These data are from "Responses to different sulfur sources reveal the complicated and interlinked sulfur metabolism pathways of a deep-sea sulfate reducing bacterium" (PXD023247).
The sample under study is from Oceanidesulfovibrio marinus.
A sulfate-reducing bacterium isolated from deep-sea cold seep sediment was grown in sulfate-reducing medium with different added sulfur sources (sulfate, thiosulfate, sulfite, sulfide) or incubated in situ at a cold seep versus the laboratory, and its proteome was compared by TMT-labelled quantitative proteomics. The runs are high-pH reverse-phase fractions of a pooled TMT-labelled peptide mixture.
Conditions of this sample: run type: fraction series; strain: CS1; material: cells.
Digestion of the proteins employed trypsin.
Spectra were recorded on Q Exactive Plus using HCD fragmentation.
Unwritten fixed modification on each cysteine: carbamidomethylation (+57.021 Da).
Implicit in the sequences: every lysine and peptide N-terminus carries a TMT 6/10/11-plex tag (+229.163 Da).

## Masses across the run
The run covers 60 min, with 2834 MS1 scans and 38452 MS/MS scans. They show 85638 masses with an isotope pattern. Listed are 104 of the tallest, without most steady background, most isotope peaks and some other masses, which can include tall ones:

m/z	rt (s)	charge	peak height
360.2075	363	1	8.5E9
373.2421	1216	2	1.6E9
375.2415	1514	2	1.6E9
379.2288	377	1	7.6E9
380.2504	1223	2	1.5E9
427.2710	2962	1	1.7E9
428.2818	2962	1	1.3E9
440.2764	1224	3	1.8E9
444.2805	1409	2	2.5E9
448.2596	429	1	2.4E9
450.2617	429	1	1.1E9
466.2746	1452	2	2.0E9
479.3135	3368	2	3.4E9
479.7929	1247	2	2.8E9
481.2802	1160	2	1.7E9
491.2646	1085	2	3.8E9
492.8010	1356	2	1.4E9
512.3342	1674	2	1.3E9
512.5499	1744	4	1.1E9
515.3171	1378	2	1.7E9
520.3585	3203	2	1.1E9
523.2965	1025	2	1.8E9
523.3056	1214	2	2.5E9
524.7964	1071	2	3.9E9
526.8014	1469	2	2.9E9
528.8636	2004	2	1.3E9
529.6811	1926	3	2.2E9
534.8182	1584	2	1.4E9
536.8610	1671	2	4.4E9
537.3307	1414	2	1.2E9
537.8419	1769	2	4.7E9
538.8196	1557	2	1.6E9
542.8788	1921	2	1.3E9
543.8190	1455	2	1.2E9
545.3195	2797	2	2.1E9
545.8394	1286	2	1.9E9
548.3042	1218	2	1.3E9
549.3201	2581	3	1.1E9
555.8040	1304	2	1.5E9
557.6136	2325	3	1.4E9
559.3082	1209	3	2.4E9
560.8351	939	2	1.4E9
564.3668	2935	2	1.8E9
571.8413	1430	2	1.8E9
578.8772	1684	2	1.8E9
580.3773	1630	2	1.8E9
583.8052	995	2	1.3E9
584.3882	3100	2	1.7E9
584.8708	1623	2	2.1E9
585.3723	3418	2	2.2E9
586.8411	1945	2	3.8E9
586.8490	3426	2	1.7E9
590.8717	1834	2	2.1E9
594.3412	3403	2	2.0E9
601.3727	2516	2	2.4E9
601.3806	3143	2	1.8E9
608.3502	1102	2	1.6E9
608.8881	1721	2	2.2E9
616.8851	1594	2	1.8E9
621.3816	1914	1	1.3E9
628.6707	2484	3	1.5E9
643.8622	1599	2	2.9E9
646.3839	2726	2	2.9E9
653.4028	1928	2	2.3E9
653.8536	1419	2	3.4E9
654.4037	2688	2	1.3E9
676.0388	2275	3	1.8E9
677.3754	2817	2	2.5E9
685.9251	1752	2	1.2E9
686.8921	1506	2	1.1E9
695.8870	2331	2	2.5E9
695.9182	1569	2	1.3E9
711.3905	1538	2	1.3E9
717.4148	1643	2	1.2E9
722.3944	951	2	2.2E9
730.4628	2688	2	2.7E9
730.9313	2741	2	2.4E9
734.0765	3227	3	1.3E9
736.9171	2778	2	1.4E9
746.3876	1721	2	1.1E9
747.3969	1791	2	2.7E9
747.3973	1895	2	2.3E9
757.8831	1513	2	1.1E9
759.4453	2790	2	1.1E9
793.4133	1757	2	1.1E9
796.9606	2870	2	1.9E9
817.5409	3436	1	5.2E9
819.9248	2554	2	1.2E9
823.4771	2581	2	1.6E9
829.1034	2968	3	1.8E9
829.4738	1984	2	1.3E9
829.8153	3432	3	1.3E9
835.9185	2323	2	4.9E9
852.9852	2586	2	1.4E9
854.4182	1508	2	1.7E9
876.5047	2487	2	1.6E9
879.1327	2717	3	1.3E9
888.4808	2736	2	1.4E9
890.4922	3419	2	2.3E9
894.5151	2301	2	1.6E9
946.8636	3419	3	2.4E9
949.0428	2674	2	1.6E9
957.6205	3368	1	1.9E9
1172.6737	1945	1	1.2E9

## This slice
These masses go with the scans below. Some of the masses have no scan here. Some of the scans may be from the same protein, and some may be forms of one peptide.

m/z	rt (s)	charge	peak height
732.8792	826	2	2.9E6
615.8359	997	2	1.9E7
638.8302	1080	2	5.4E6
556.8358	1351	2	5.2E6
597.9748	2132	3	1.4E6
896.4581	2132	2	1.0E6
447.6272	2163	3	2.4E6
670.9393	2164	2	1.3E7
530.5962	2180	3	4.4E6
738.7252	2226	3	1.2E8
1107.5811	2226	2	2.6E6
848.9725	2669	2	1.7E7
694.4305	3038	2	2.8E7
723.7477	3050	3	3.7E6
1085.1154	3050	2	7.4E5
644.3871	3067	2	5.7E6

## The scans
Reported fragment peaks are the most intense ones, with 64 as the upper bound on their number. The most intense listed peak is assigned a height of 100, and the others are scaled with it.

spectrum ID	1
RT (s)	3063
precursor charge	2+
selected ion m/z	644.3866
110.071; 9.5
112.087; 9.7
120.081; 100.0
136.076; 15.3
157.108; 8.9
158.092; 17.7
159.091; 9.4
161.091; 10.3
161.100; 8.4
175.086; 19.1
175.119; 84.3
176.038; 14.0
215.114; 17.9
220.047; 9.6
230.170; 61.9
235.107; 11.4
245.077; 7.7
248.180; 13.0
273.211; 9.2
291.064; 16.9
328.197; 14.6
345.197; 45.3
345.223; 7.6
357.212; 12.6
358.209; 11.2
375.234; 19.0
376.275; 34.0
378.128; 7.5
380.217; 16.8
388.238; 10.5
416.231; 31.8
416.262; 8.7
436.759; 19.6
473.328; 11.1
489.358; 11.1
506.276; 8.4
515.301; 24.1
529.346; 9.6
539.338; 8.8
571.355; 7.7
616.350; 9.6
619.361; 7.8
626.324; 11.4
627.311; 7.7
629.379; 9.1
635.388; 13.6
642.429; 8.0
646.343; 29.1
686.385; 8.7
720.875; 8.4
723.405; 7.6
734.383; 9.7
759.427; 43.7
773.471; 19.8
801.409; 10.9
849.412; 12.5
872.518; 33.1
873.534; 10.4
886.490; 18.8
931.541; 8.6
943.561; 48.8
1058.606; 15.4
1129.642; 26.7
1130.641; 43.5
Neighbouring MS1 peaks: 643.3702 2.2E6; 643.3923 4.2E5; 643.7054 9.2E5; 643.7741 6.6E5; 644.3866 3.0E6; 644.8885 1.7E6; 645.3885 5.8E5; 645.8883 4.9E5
Peptide: DAVMLLALGR [99%]
From: Glycosyl transferase (DQK91_06405, A0A6P1ZM69)
Explained peaks: 112.087 (immonium R-NH3), 157.108 (y1-H2O), 158.092 (y1-NH3), 175.119 (y1), 215.114 (y2-NH3), 230.170 (whole tag), 328.197 (y3-NH3), 345.197 (b1), 345.223 (y3), 388.238 (a2), 416.231 (b2), 416.262 (y4), 515.301 (b3), 529.346 (y5), 642.429 (y6), 646.343 (b4), 759.427 (b5), 773.471 (y7), 872.518 (b6)

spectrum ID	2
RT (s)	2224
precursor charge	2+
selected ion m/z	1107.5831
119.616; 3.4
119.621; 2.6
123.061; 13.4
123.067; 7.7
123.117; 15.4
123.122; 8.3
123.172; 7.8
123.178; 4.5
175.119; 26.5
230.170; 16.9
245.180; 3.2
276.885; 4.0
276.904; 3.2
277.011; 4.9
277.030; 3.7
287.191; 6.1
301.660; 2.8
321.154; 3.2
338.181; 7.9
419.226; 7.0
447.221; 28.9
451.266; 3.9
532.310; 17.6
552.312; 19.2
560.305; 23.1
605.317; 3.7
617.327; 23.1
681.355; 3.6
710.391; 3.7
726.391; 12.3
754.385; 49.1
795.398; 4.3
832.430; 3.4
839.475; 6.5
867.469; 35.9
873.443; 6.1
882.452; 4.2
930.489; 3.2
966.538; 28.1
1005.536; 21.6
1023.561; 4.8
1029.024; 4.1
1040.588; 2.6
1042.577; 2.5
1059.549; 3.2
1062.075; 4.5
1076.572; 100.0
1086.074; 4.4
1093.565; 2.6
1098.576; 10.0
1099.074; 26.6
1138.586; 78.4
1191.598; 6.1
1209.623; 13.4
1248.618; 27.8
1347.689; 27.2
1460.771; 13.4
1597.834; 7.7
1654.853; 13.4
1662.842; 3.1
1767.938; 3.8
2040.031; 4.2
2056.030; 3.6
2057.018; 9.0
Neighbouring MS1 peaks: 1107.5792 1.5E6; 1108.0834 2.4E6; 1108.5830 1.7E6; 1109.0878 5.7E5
Peptide: GCIGHIVGDAPLNETIYR [99%]
From: AmmeMemoRadiSam system protein A (amrA, A0ABX6NIX8)
Explained peaks: 175.119 (y1), 230.170 (whole tag), 287.191 (b1), 321.154 (y2-NH3), 338.181 (y2), 419.226 (a2), 447.221 (b2), 451.266 (y3), 532.310 (a3), 552.312 (y4), 560.305 (b3), 605.317 (b10^2), 617.327 (b4), 681.355 (y5), 726.391 (a5), 754.385 (b5), 795.398 (y6), 839.475 (a6), 867.469 (b6), 873.443 (b15-H2O^2), 882.452 (b15^2), 966.538 (b7), 1005.536 (y8), 1023.561 (b8), 1059.549 (y9-NH3), 1076.572 (y9), 1098.576 (parent-H2O^2), 1099.074 (parent-NH3^2), 1138.586 (b9), 1191.598 (y10), 1209.623 (b10), 1248.618 (y11), 1347.689 (y12), 1460.771 (y13), 1597.834 (y14), 1654.853 (y15), 1662.842 (b14), 1767.938 (y16), 2040.031 (b17)

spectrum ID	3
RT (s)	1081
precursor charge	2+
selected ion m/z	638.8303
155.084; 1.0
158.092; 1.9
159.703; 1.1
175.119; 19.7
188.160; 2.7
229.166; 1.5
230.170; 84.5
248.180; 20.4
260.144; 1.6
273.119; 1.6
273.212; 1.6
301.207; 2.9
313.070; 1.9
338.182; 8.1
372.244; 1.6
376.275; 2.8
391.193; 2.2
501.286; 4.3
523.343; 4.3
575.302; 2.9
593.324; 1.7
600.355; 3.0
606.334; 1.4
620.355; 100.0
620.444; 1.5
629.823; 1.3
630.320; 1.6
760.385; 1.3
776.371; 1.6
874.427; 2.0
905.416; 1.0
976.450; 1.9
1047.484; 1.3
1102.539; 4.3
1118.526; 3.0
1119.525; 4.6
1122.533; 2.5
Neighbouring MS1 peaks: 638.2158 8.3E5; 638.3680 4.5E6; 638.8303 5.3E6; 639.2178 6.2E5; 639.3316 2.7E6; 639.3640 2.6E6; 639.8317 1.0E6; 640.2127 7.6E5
Peptide: AAEVCNLDR [99%]
From: histidine kinase (E8L03_19945, A0ABX6NN41)
Explained peaks: 158.092 (y1-NH3), 175.119 (y1), 230.170 (whole tag), 273.119 (y2-NH3), 273.212 (a1), 301.207 (b1), 372.244 (b2), 501.286 (b3), 600.355 (b4), 629.823 (parent-H2O^2), 630.320 (parent-NH3^2), 760.385 (b5), 776.371 (y6), 874.427 (b6), 905.416 (y7), 976.450 (y8), 1102.539 (b8)

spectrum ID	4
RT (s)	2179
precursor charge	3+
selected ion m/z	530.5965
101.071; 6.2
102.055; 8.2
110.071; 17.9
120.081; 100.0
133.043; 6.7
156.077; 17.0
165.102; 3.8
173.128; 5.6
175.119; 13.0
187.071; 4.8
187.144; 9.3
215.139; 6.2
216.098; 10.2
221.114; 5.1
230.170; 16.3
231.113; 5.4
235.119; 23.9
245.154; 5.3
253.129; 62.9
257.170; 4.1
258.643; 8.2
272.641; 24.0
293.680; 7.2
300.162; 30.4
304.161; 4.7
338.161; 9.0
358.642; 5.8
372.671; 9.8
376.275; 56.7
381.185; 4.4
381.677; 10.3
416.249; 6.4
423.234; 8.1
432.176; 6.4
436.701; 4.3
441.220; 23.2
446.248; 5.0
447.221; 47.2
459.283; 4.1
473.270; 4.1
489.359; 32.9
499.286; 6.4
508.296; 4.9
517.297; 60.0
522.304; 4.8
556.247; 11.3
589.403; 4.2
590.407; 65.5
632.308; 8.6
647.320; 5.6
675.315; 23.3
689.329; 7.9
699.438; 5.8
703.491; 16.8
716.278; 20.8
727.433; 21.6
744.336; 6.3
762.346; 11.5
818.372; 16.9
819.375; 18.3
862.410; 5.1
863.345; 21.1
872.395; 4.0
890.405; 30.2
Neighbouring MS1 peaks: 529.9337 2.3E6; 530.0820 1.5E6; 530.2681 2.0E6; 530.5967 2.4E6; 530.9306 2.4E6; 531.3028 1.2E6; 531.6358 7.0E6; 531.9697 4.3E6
Peptide: WTPLFCDHER [99%]
From: Glycosyltransferase family 1 protein (DQK91_03785, A0A6P1ZJK6)
Explained peaks: 102.055 (immonium E), 110.071 (immonium H), 120.081 (immonium F), 133.043 (immonium C(cam)), 175.119 (y1), 221.114 (y3^2), 230.170 (whole tag), 304.161 (y2), 358.642 (y5^2), 416.249 (b1), 432.176 (y6^2), 441.220 (y3), 499.286 (b2-H2O), 517.297 (b2), 556.247 (y4), 699.438 (a4), 716.278 (y5), 727.433 (b4), 863.345 (y6)

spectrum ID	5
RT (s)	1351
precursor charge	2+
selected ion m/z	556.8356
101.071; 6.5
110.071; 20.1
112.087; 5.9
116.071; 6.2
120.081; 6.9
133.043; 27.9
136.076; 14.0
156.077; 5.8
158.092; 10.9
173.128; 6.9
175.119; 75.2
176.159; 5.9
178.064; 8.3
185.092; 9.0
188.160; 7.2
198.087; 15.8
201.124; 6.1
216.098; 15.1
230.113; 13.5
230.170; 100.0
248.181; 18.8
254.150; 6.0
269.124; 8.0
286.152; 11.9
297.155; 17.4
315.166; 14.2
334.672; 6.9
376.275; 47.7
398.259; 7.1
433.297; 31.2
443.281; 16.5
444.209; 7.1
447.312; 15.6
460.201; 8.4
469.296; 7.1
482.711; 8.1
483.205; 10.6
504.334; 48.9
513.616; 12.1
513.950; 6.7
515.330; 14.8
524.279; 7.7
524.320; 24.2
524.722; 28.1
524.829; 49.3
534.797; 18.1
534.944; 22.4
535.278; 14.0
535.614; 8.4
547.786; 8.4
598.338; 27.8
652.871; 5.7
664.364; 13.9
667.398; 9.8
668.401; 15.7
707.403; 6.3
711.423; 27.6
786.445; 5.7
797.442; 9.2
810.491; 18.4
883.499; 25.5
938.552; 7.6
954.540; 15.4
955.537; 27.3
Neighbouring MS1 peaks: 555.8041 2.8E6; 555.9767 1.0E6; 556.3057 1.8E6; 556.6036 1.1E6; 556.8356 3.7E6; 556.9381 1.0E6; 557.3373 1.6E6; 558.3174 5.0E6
Peptide: PAAELVQR [99%]
From: Glycosyl transferase (DQK91_06405, A0A6P1ZM69)
Explained peaks: 101.071 (immonium Q), 112.087 (immonium R-NH3), 158.092 (y1-NH3), 175.119 (y1), 230.170 (whole tag), 286.152 (y2-NH3), 398.259 (b2), 469.296 (b3), 515.330 (y4), 598.338 (b4), 711.423 (b5), 786.445 (y7), 810.491 (b6), 938.552 (b7)

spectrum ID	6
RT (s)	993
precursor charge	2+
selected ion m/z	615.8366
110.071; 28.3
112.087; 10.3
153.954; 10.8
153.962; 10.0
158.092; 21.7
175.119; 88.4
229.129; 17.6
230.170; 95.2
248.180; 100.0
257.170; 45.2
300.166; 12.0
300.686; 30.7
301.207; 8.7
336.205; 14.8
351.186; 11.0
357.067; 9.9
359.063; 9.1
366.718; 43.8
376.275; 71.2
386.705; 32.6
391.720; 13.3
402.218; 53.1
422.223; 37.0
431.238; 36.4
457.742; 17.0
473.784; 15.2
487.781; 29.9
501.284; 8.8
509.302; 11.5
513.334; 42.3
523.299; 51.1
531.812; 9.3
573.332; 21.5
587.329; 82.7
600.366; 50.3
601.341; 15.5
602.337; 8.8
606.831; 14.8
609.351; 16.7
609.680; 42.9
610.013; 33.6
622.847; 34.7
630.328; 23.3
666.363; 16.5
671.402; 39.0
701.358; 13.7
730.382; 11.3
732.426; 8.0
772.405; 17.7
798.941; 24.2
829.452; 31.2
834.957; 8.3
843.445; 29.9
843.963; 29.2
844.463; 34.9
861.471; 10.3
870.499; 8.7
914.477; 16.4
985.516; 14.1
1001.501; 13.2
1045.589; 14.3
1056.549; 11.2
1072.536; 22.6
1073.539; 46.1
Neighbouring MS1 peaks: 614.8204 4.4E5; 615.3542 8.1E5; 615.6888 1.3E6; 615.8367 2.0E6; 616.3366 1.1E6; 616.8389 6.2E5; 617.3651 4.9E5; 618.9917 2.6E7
Peptide: GDVEAAAAAAR [99%]
From: Glycosyltransferase family 1 protein (DQK91_03785, A0A6P1ZJK6)
Explained peaks: 112.087 (immonium R-NH3), 158.092 (y1-NH3), 175.119 (y1), 229.129 (y2-NH3), 230.170 (whole tag), 300.166 (y3-NH3), 402.218 (b2), 501.284 (b3), 601.341 (y7), 602.337 (a4), 606.831 (parent-H2O^2), 630.328 (b4), 730.382 (y8), 772.405 (b6), 829.452 (y9), 843.445 (b7), 914.477 (b8), 985.516 (b9), 1056.549 (b10)

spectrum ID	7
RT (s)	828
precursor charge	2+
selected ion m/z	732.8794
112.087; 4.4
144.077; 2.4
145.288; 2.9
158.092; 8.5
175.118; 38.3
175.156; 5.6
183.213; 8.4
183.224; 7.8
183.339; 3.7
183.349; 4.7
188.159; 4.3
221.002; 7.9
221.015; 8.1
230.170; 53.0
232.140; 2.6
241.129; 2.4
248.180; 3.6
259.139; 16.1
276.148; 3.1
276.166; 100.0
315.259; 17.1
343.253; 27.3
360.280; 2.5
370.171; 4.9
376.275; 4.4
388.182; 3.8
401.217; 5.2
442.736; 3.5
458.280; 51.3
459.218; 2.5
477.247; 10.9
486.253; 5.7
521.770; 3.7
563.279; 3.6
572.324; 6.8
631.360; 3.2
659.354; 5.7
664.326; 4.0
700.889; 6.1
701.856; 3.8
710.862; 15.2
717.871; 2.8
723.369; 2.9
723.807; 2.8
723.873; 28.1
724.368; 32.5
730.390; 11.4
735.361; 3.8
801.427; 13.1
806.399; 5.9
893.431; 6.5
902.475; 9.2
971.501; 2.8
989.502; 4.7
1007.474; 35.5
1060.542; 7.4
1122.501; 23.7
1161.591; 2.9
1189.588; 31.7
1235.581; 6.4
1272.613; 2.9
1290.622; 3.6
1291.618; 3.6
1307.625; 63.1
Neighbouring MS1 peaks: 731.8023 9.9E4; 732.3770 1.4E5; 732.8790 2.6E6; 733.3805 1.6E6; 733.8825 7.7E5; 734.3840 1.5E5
Peptide: IDNSAATSAETR [99%]
From: Uncharacterized protein (DQK91_04575, A0A6P1ZK23)
Explained peaks: 112.087 (immonium R-NH3), 158.092 (y1-NH3), 175.118 (y1), 230.170 (whole tag), 259.139 (y2-NH3), 276.166 (y2), 315.259 (a1), 343.253 (b1), 388.182 (y3-NH3), 458.280 (b2), 459.218 (y4-NH3), 563.279 (y5), 572.324 (b3), 631.360 (a4), 659.354 (b4), 664.326 (y6), 723.873 (parent-H2O^2), 724.368 (parent-NH3^2), 730.390 (b5), 735.361 (y7), 801.427 (b6), 806.399 (y8), 893.431 (y9), 902.475 (b7), 971.501 (b8-H2O), 989.502 (b8), 1007.474 (y10), 1060.542 (b9), 1122.501 (y11), 1161.591 (a10), 1189.588 (b10), 1272.613 (b11-H2O)

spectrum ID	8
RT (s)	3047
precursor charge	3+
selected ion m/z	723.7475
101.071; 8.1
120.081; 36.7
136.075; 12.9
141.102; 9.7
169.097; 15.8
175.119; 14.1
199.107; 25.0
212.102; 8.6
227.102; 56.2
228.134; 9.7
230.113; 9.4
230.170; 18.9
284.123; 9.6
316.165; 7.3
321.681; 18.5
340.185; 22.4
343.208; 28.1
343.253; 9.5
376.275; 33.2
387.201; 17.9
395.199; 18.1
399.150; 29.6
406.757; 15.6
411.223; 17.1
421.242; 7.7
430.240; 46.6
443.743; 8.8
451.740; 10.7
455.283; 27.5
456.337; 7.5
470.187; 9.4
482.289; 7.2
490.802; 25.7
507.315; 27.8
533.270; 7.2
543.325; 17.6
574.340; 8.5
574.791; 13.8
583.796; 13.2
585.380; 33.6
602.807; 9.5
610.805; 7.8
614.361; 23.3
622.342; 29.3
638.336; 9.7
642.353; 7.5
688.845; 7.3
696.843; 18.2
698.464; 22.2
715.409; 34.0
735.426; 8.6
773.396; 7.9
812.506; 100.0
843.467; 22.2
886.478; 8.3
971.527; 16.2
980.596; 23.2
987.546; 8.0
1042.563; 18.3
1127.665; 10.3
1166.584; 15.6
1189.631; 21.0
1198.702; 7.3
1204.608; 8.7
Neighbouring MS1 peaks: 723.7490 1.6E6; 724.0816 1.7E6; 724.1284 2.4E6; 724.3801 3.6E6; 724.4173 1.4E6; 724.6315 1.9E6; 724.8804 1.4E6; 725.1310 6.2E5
Peptide: ILEINPAFAQQTALSPAR [99%]
From: histidine kinase (E8L03_19945, A0ABX6NN41)
Explained peaks: 101.071 (immonium Q), 120.081 (immonium F), 141.102 (internal-PA-CO), 169.097 (internal-PA), 175.119 (y1), 212.102 (internal-NP), 228.134 (internal-IN), 230.113 (internal-QT), 230.170 (whole tag), 316.165 (internal-PAF), 343.208 (y3), 343.253 (b1), 387.201 (internal-PAFA), 430.240 (y4), 456.337 (b2), 543.325 (y5), 585.380 (b3), 614.361 (y6), 698.464 (b4), 715.409 (y7), 812.506 (b5), 843.467 (y8), 971.527 (y9), 980.596 (b7), 1042.563 (y10), 1127.665 (b8), 1189.631 (y11), 1198.702 (b9)

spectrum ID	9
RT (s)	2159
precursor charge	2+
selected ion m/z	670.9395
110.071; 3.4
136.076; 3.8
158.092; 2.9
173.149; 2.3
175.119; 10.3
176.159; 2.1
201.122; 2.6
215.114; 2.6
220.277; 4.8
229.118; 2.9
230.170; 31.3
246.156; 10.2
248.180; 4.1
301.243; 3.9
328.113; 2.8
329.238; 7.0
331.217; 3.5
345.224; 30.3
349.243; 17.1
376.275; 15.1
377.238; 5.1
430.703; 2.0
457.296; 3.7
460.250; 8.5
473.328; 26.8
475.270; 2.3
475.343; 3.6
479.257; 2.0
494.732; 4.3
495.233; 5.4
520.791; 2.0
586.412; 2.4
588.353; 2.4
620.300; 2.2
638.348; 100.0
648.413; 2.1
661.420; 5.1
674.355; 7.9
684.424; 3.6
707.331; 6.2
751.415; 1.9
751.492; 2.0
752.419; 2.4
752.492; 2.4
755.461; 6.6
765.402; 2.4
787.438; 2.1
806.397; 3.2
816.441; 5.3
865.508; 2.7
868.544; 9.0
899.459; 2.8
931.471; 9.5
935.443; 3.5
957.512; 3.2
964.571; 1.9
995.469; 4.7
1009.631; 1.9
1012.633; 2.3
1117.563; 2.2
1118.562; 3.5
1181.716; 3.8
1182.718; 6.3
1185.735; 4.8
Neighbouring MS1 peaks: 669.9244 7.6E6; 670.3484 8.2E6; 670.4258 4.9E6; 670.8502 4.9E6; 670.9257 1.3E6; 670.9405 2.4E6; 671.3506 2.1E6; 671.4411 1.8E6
Peptide: VQGGLAIPK [99%]
From: Glycosyl transferase (DQK91_06405, A0A6P1ZM69)
Explained peaks: 230.170 (whole tag), 301.243 (a1), 329.238 (b1), 376.275 (y1), 457.296 (b2), 473.328 (y2), 586.412 (y3), 684.424 (b5), 755.461 (b6), 868.544 (b7), 1012.633 (y8)
Likely co-fragmented peptide: SEIDLSTVEVSSTADAR/3 at m/z 670.35, with 175.119 (y1), 246.156 (y2), 620.300 (y6), 674.355 (b4), 707.331 (y7), 787.438 (b5), 806.397 (y8), 935.443 (y9)

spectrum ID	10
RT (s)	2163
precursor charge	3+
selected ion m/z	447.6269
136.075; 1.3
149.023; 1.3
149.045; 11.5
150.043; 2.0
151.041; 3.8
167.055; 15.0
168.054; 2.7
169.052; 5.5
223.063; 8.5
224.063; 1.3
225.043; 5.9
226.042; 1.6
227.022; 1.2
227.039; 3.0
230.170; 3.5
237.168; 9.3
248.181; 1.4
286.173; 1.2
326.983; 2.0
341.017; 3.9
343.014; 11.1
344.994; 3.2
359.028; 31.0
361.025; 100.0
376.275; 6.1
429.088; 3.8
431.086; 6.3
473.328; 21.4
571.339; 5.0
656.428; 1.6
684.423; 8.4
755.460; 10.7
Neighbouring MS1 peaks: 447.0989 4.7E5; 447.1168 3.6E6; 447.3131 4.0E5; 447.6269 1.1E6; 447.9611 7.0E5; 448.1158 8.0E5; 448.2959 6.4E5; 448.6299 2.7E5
Same neutral mass as scan 9, at another charge and at about the same time. The peaks in common include that scan's b5, b6, y1 and y2.
Peptide: VQGGLAIPK [99%]
From: Glycosyl transferase (DQK91_06405, A0A6P1ZM69)
Explained peaks: 230.170 (whole tag), 237.168 (y2^2), 376.275 (y1), 473.328 (y2), 571.339 (b4), 656.428 (a5), 684.423 (b5), 755.460 (b6)

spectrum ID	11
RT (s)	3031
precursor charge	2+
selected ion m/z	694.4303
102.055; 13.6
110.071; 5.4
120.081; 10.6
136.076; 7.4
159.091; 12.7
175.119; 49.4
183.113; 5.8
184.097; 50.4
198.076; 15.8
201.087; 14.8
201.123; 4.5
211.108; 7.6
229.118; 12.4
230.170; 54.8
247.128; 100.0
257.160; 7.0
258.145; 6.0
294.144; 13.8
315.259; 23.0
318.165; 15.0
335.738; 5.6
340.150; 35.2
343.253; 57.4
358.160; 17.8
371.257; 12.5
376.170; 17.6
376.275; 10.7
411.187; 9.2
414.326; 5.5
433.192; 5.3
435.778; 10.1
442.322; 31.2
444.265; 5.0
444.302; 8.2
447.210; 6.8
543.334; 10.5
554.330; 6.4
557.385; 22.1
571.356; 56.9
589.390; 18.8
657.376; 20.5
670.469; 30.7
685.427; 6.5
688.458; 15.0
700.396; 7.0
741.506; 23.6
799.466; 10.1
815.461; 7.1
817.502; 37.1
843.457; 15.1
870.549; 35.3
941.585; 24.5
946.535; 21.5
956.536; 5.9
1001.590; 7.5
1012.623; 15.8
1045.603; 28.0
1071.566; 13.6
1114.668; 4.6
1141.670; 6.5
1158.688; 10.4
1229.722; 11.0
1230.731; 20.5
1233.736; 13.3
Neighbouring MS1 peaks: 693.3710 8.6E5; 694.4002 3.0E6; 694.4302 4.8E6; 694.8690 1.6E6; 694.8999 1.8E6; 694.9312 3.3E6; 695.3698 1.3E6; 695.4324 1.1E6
Peptide: LVFVEPSLVR [99%]
From: DNA-binding protein (DQK91_05105, A0A6P1ZNZ9)
Explained peaks: 102.055 (immonium E), 120.081 (immonium F), 175.119 (y1), 230.170 (whole tag), 257.160 (y2-NH3), 315.259 (a1), 343.253 (b1), 414.326 (a2), 442.322 (b2), 554.330 (y5-NH3), 571.356 (y5), 589.390 (b3), 685.427 (parent-H2O^2), 688.458 (b4), 700.396 (y6), 799.466 (y7), 817.502 (b5), 946.535 (y8), 1001.590 (b7), 1045.603 (y9), 1114.668 (b8)

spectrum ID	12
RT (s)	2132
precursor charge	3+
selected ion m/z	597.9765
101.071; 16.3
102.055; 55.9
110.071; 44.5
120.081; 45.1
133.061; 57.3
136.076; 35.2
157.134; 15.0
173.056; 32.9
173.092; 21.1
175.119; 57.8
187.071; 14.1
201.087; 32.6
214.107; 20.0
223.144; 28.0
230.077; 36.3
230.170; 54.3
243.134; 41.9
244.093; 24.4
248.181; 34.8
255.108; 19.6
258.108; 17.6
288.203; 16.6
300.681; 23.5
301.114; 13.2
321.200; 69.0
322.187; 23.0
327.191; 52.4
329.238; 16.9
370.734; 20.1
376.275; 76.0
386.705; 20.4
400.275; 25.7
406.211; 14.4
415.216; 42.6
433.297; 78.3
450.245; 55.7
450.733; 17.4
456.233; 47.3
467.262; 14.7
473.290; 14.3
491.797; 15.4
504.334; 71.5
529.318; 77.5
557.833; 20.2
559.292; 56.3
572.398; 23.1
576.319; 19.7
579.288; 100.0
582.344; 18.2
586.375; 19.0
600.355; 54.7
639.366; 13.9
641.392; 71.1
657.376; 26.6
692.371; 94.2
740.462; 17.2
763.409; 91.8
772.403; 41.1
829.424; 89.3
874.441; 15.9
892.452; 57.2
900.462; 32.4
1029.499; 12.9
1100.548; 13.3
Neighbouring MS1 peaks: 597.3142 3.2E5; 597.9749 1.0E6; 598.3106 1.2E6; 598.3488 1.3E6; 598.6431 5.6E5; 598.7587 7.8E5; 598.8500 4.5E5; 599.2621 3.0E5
Peptide: VAEAGDGAEALEQFR [99%]
From: Response regulator transcription factor (E8L03_20665, A0ABX6NKH7)
Explained peaks: 101.071 (immonium Q), 102.055 (immonium E), 120.081 (immonium F), 173.056 (internal-GD), 173.092 (internal-AE-CO), 175.119 (y1), 201.087 (internal-AE), 230.077 (internal-GDG), 230.170 (whole tag), 243.134 (internal-LE), 244.093 (internal-AGD), 258.108 (internal-EQ), 301.114 (internal-AGDG), 322.187 (y2), 329.238 (b1), 400.275 (b2), 450.245 (y3), 529.318 (b3), 579.288 (y4), 582.344 (b4-H2O), 600.355 (b4), 639.366 (b5-H2O), 657.376 (b5), 692.371 (y5), 763.409 (y6), 772.403 (b6), 829.424 (b7), 874.441 (y7-H2O), 892.452 (y7), 900.462 (b8), 1029.499 (b9), 1100.548 (b10)

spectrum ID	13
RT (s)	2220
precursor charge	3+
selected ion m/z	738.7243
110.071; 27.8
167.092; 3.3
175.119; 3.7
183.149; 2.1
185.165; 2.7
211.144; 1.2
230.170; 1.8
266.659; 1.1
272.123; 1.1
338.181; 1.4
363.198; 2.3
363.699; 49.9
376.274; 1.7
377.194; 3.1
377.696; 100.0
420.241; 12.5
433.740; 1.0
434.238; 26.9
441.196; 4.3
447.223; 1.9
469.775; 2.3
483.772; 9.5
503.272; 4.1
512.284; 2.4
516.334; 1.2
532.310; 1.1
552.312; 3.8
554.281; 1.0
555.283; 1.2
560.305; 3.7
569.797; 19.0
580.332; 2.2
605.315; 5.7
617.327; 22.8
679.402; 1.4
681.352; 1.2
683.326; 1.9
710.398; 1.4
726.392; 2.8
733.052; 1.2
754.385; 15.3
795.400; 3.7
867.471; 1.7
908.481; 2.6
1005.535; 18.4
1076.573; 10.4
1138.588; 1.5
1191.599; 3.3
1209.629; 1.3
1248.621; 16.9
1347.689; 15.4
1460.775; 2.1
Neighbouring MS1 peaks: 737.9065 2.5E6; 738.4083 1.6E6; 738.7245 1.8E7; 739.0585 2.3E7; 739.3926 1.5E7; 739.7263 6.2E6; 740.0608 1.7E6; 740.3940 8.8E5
Same neutral mass as scan 2, at another charge and at about the same time. Shared peaks include scan 2's y5, y6, y8, y9, y10, y11, y12 and y13.
Peptide: GCIGHIVGDAPLNETIYR [99%]
From: AmmeMemoRadiSam system protein A (amrA, A0ABX6NIX8)
Explained peaks: 110.071 (immonium H), 175.119 (y1), 183.149 (internal-PL-CO), 211.144 (internal-PL), 230.170 (whole tag), 272.123 (internal-VGD), 338.181 (y2), 377.696 (b5^2), 434.238 (b6^2), 447.223 (b2), 483.772 (b7^2), 503.272 (y8^2), 512.284 (b8^2), 532.310 (a3), 552.312 (y4), 560.305 (b3), 569.797 (b9^2), 605.315 (b10^2), 617.327 (b4), 681.352 (y5), 726.392 (a5), 733.052 (parent-NH3^3), 754.385 (b5), 795.400 (y6), 867.471 (b6), 908.481 (y7), 1005.535 (y8), 1076.573 (y9), 1138.588 (b9), 1191.599 (y10), 1209.629 (b10), 1248.621 (y11), 1347.689 (y12), 1460.775 (y13)

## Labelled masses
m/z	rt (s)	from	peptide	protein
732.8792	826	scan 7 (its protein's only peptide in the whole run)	IDNSAATSAETR	Uncharacterized protein (A0A6P1ZK23) (rests on one peptide)
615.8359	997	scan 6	GDVEAAAAAAR	Glycosyltransferase family 1 protein (A0A6P1ZJK6)
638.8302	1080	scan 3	AAEVCNLDR	histidine kinase (A0ABX6NN41)
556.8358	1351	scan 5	PAAELVQR	Glycosyl transferase (A0A6P1ZM69)
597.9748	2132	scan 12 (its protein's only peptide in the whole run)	VAEAGDGAEALEQFR	Response regulator transcription factor (A0ABX6NKH7) (rests on one peptide)
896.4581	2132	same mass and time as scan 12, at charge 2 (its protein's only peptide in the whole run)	VAEAGDGAEALEQFR	Response regulator transcription factor (A0ABX6NKH7) (rests on one peptide)
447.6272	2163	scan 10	VQGGLAIPK	Glycosyl transferase (A0A6P1ZM69)
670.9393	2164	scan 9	VQGGLAIPK	Glycosyl transferase (A0A6P1ZM69)
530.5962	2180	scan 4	WTPLFCDHER	Glycosyltransferase family 1 protein (A0A6P1ZJK6)
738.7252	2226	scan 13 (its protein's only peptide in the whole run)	GCIGHIVGDAPLNETIYR	amrA (rests on one peptide)
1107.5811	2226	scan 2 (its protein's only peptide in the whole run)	GCIGHIVGDAPLNETIYR	amrA (rests on one peptide)
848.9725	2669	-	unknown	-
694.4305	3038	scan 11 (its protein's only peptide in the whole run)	LVFVEPSLVR	DNA-binding protein (A0A6P1ZNZ9) (rests on one peptide)
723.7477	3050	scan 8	ILEINPAFAQQTALSPAR	histidine kinase (A0ABX6NN41)
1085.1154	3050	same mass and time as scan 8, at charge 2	ILEINPAFAQQTALSPAR	histidine kinase (A0ABX6NN41)
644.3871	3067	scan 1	DAVMLLALGR	Glycosyl transferase (A0A6P1ZM69)

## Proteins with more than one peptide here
- Scans 1, 5, 9 and 10: 3 peptides of Glycosyl transferase (DQK91_06405, A0A6P1ZM69). These scans cover residues 242-260 and 553-560 of its 589 residues.
- Scans 3 and 8: 2 peptides of histidine kinase (E8L03_19945, A0ABX6NN41). These scans cover residues 466-483 and 726-734 of its 946 residues.
- Scans 4 and 6: 2 peptides of Glycosyltransferase family 1 protein (DQK91_03785, A0A6P1ZJK6). These scans cover residues 125-134 and 239-249 of its 346 residues.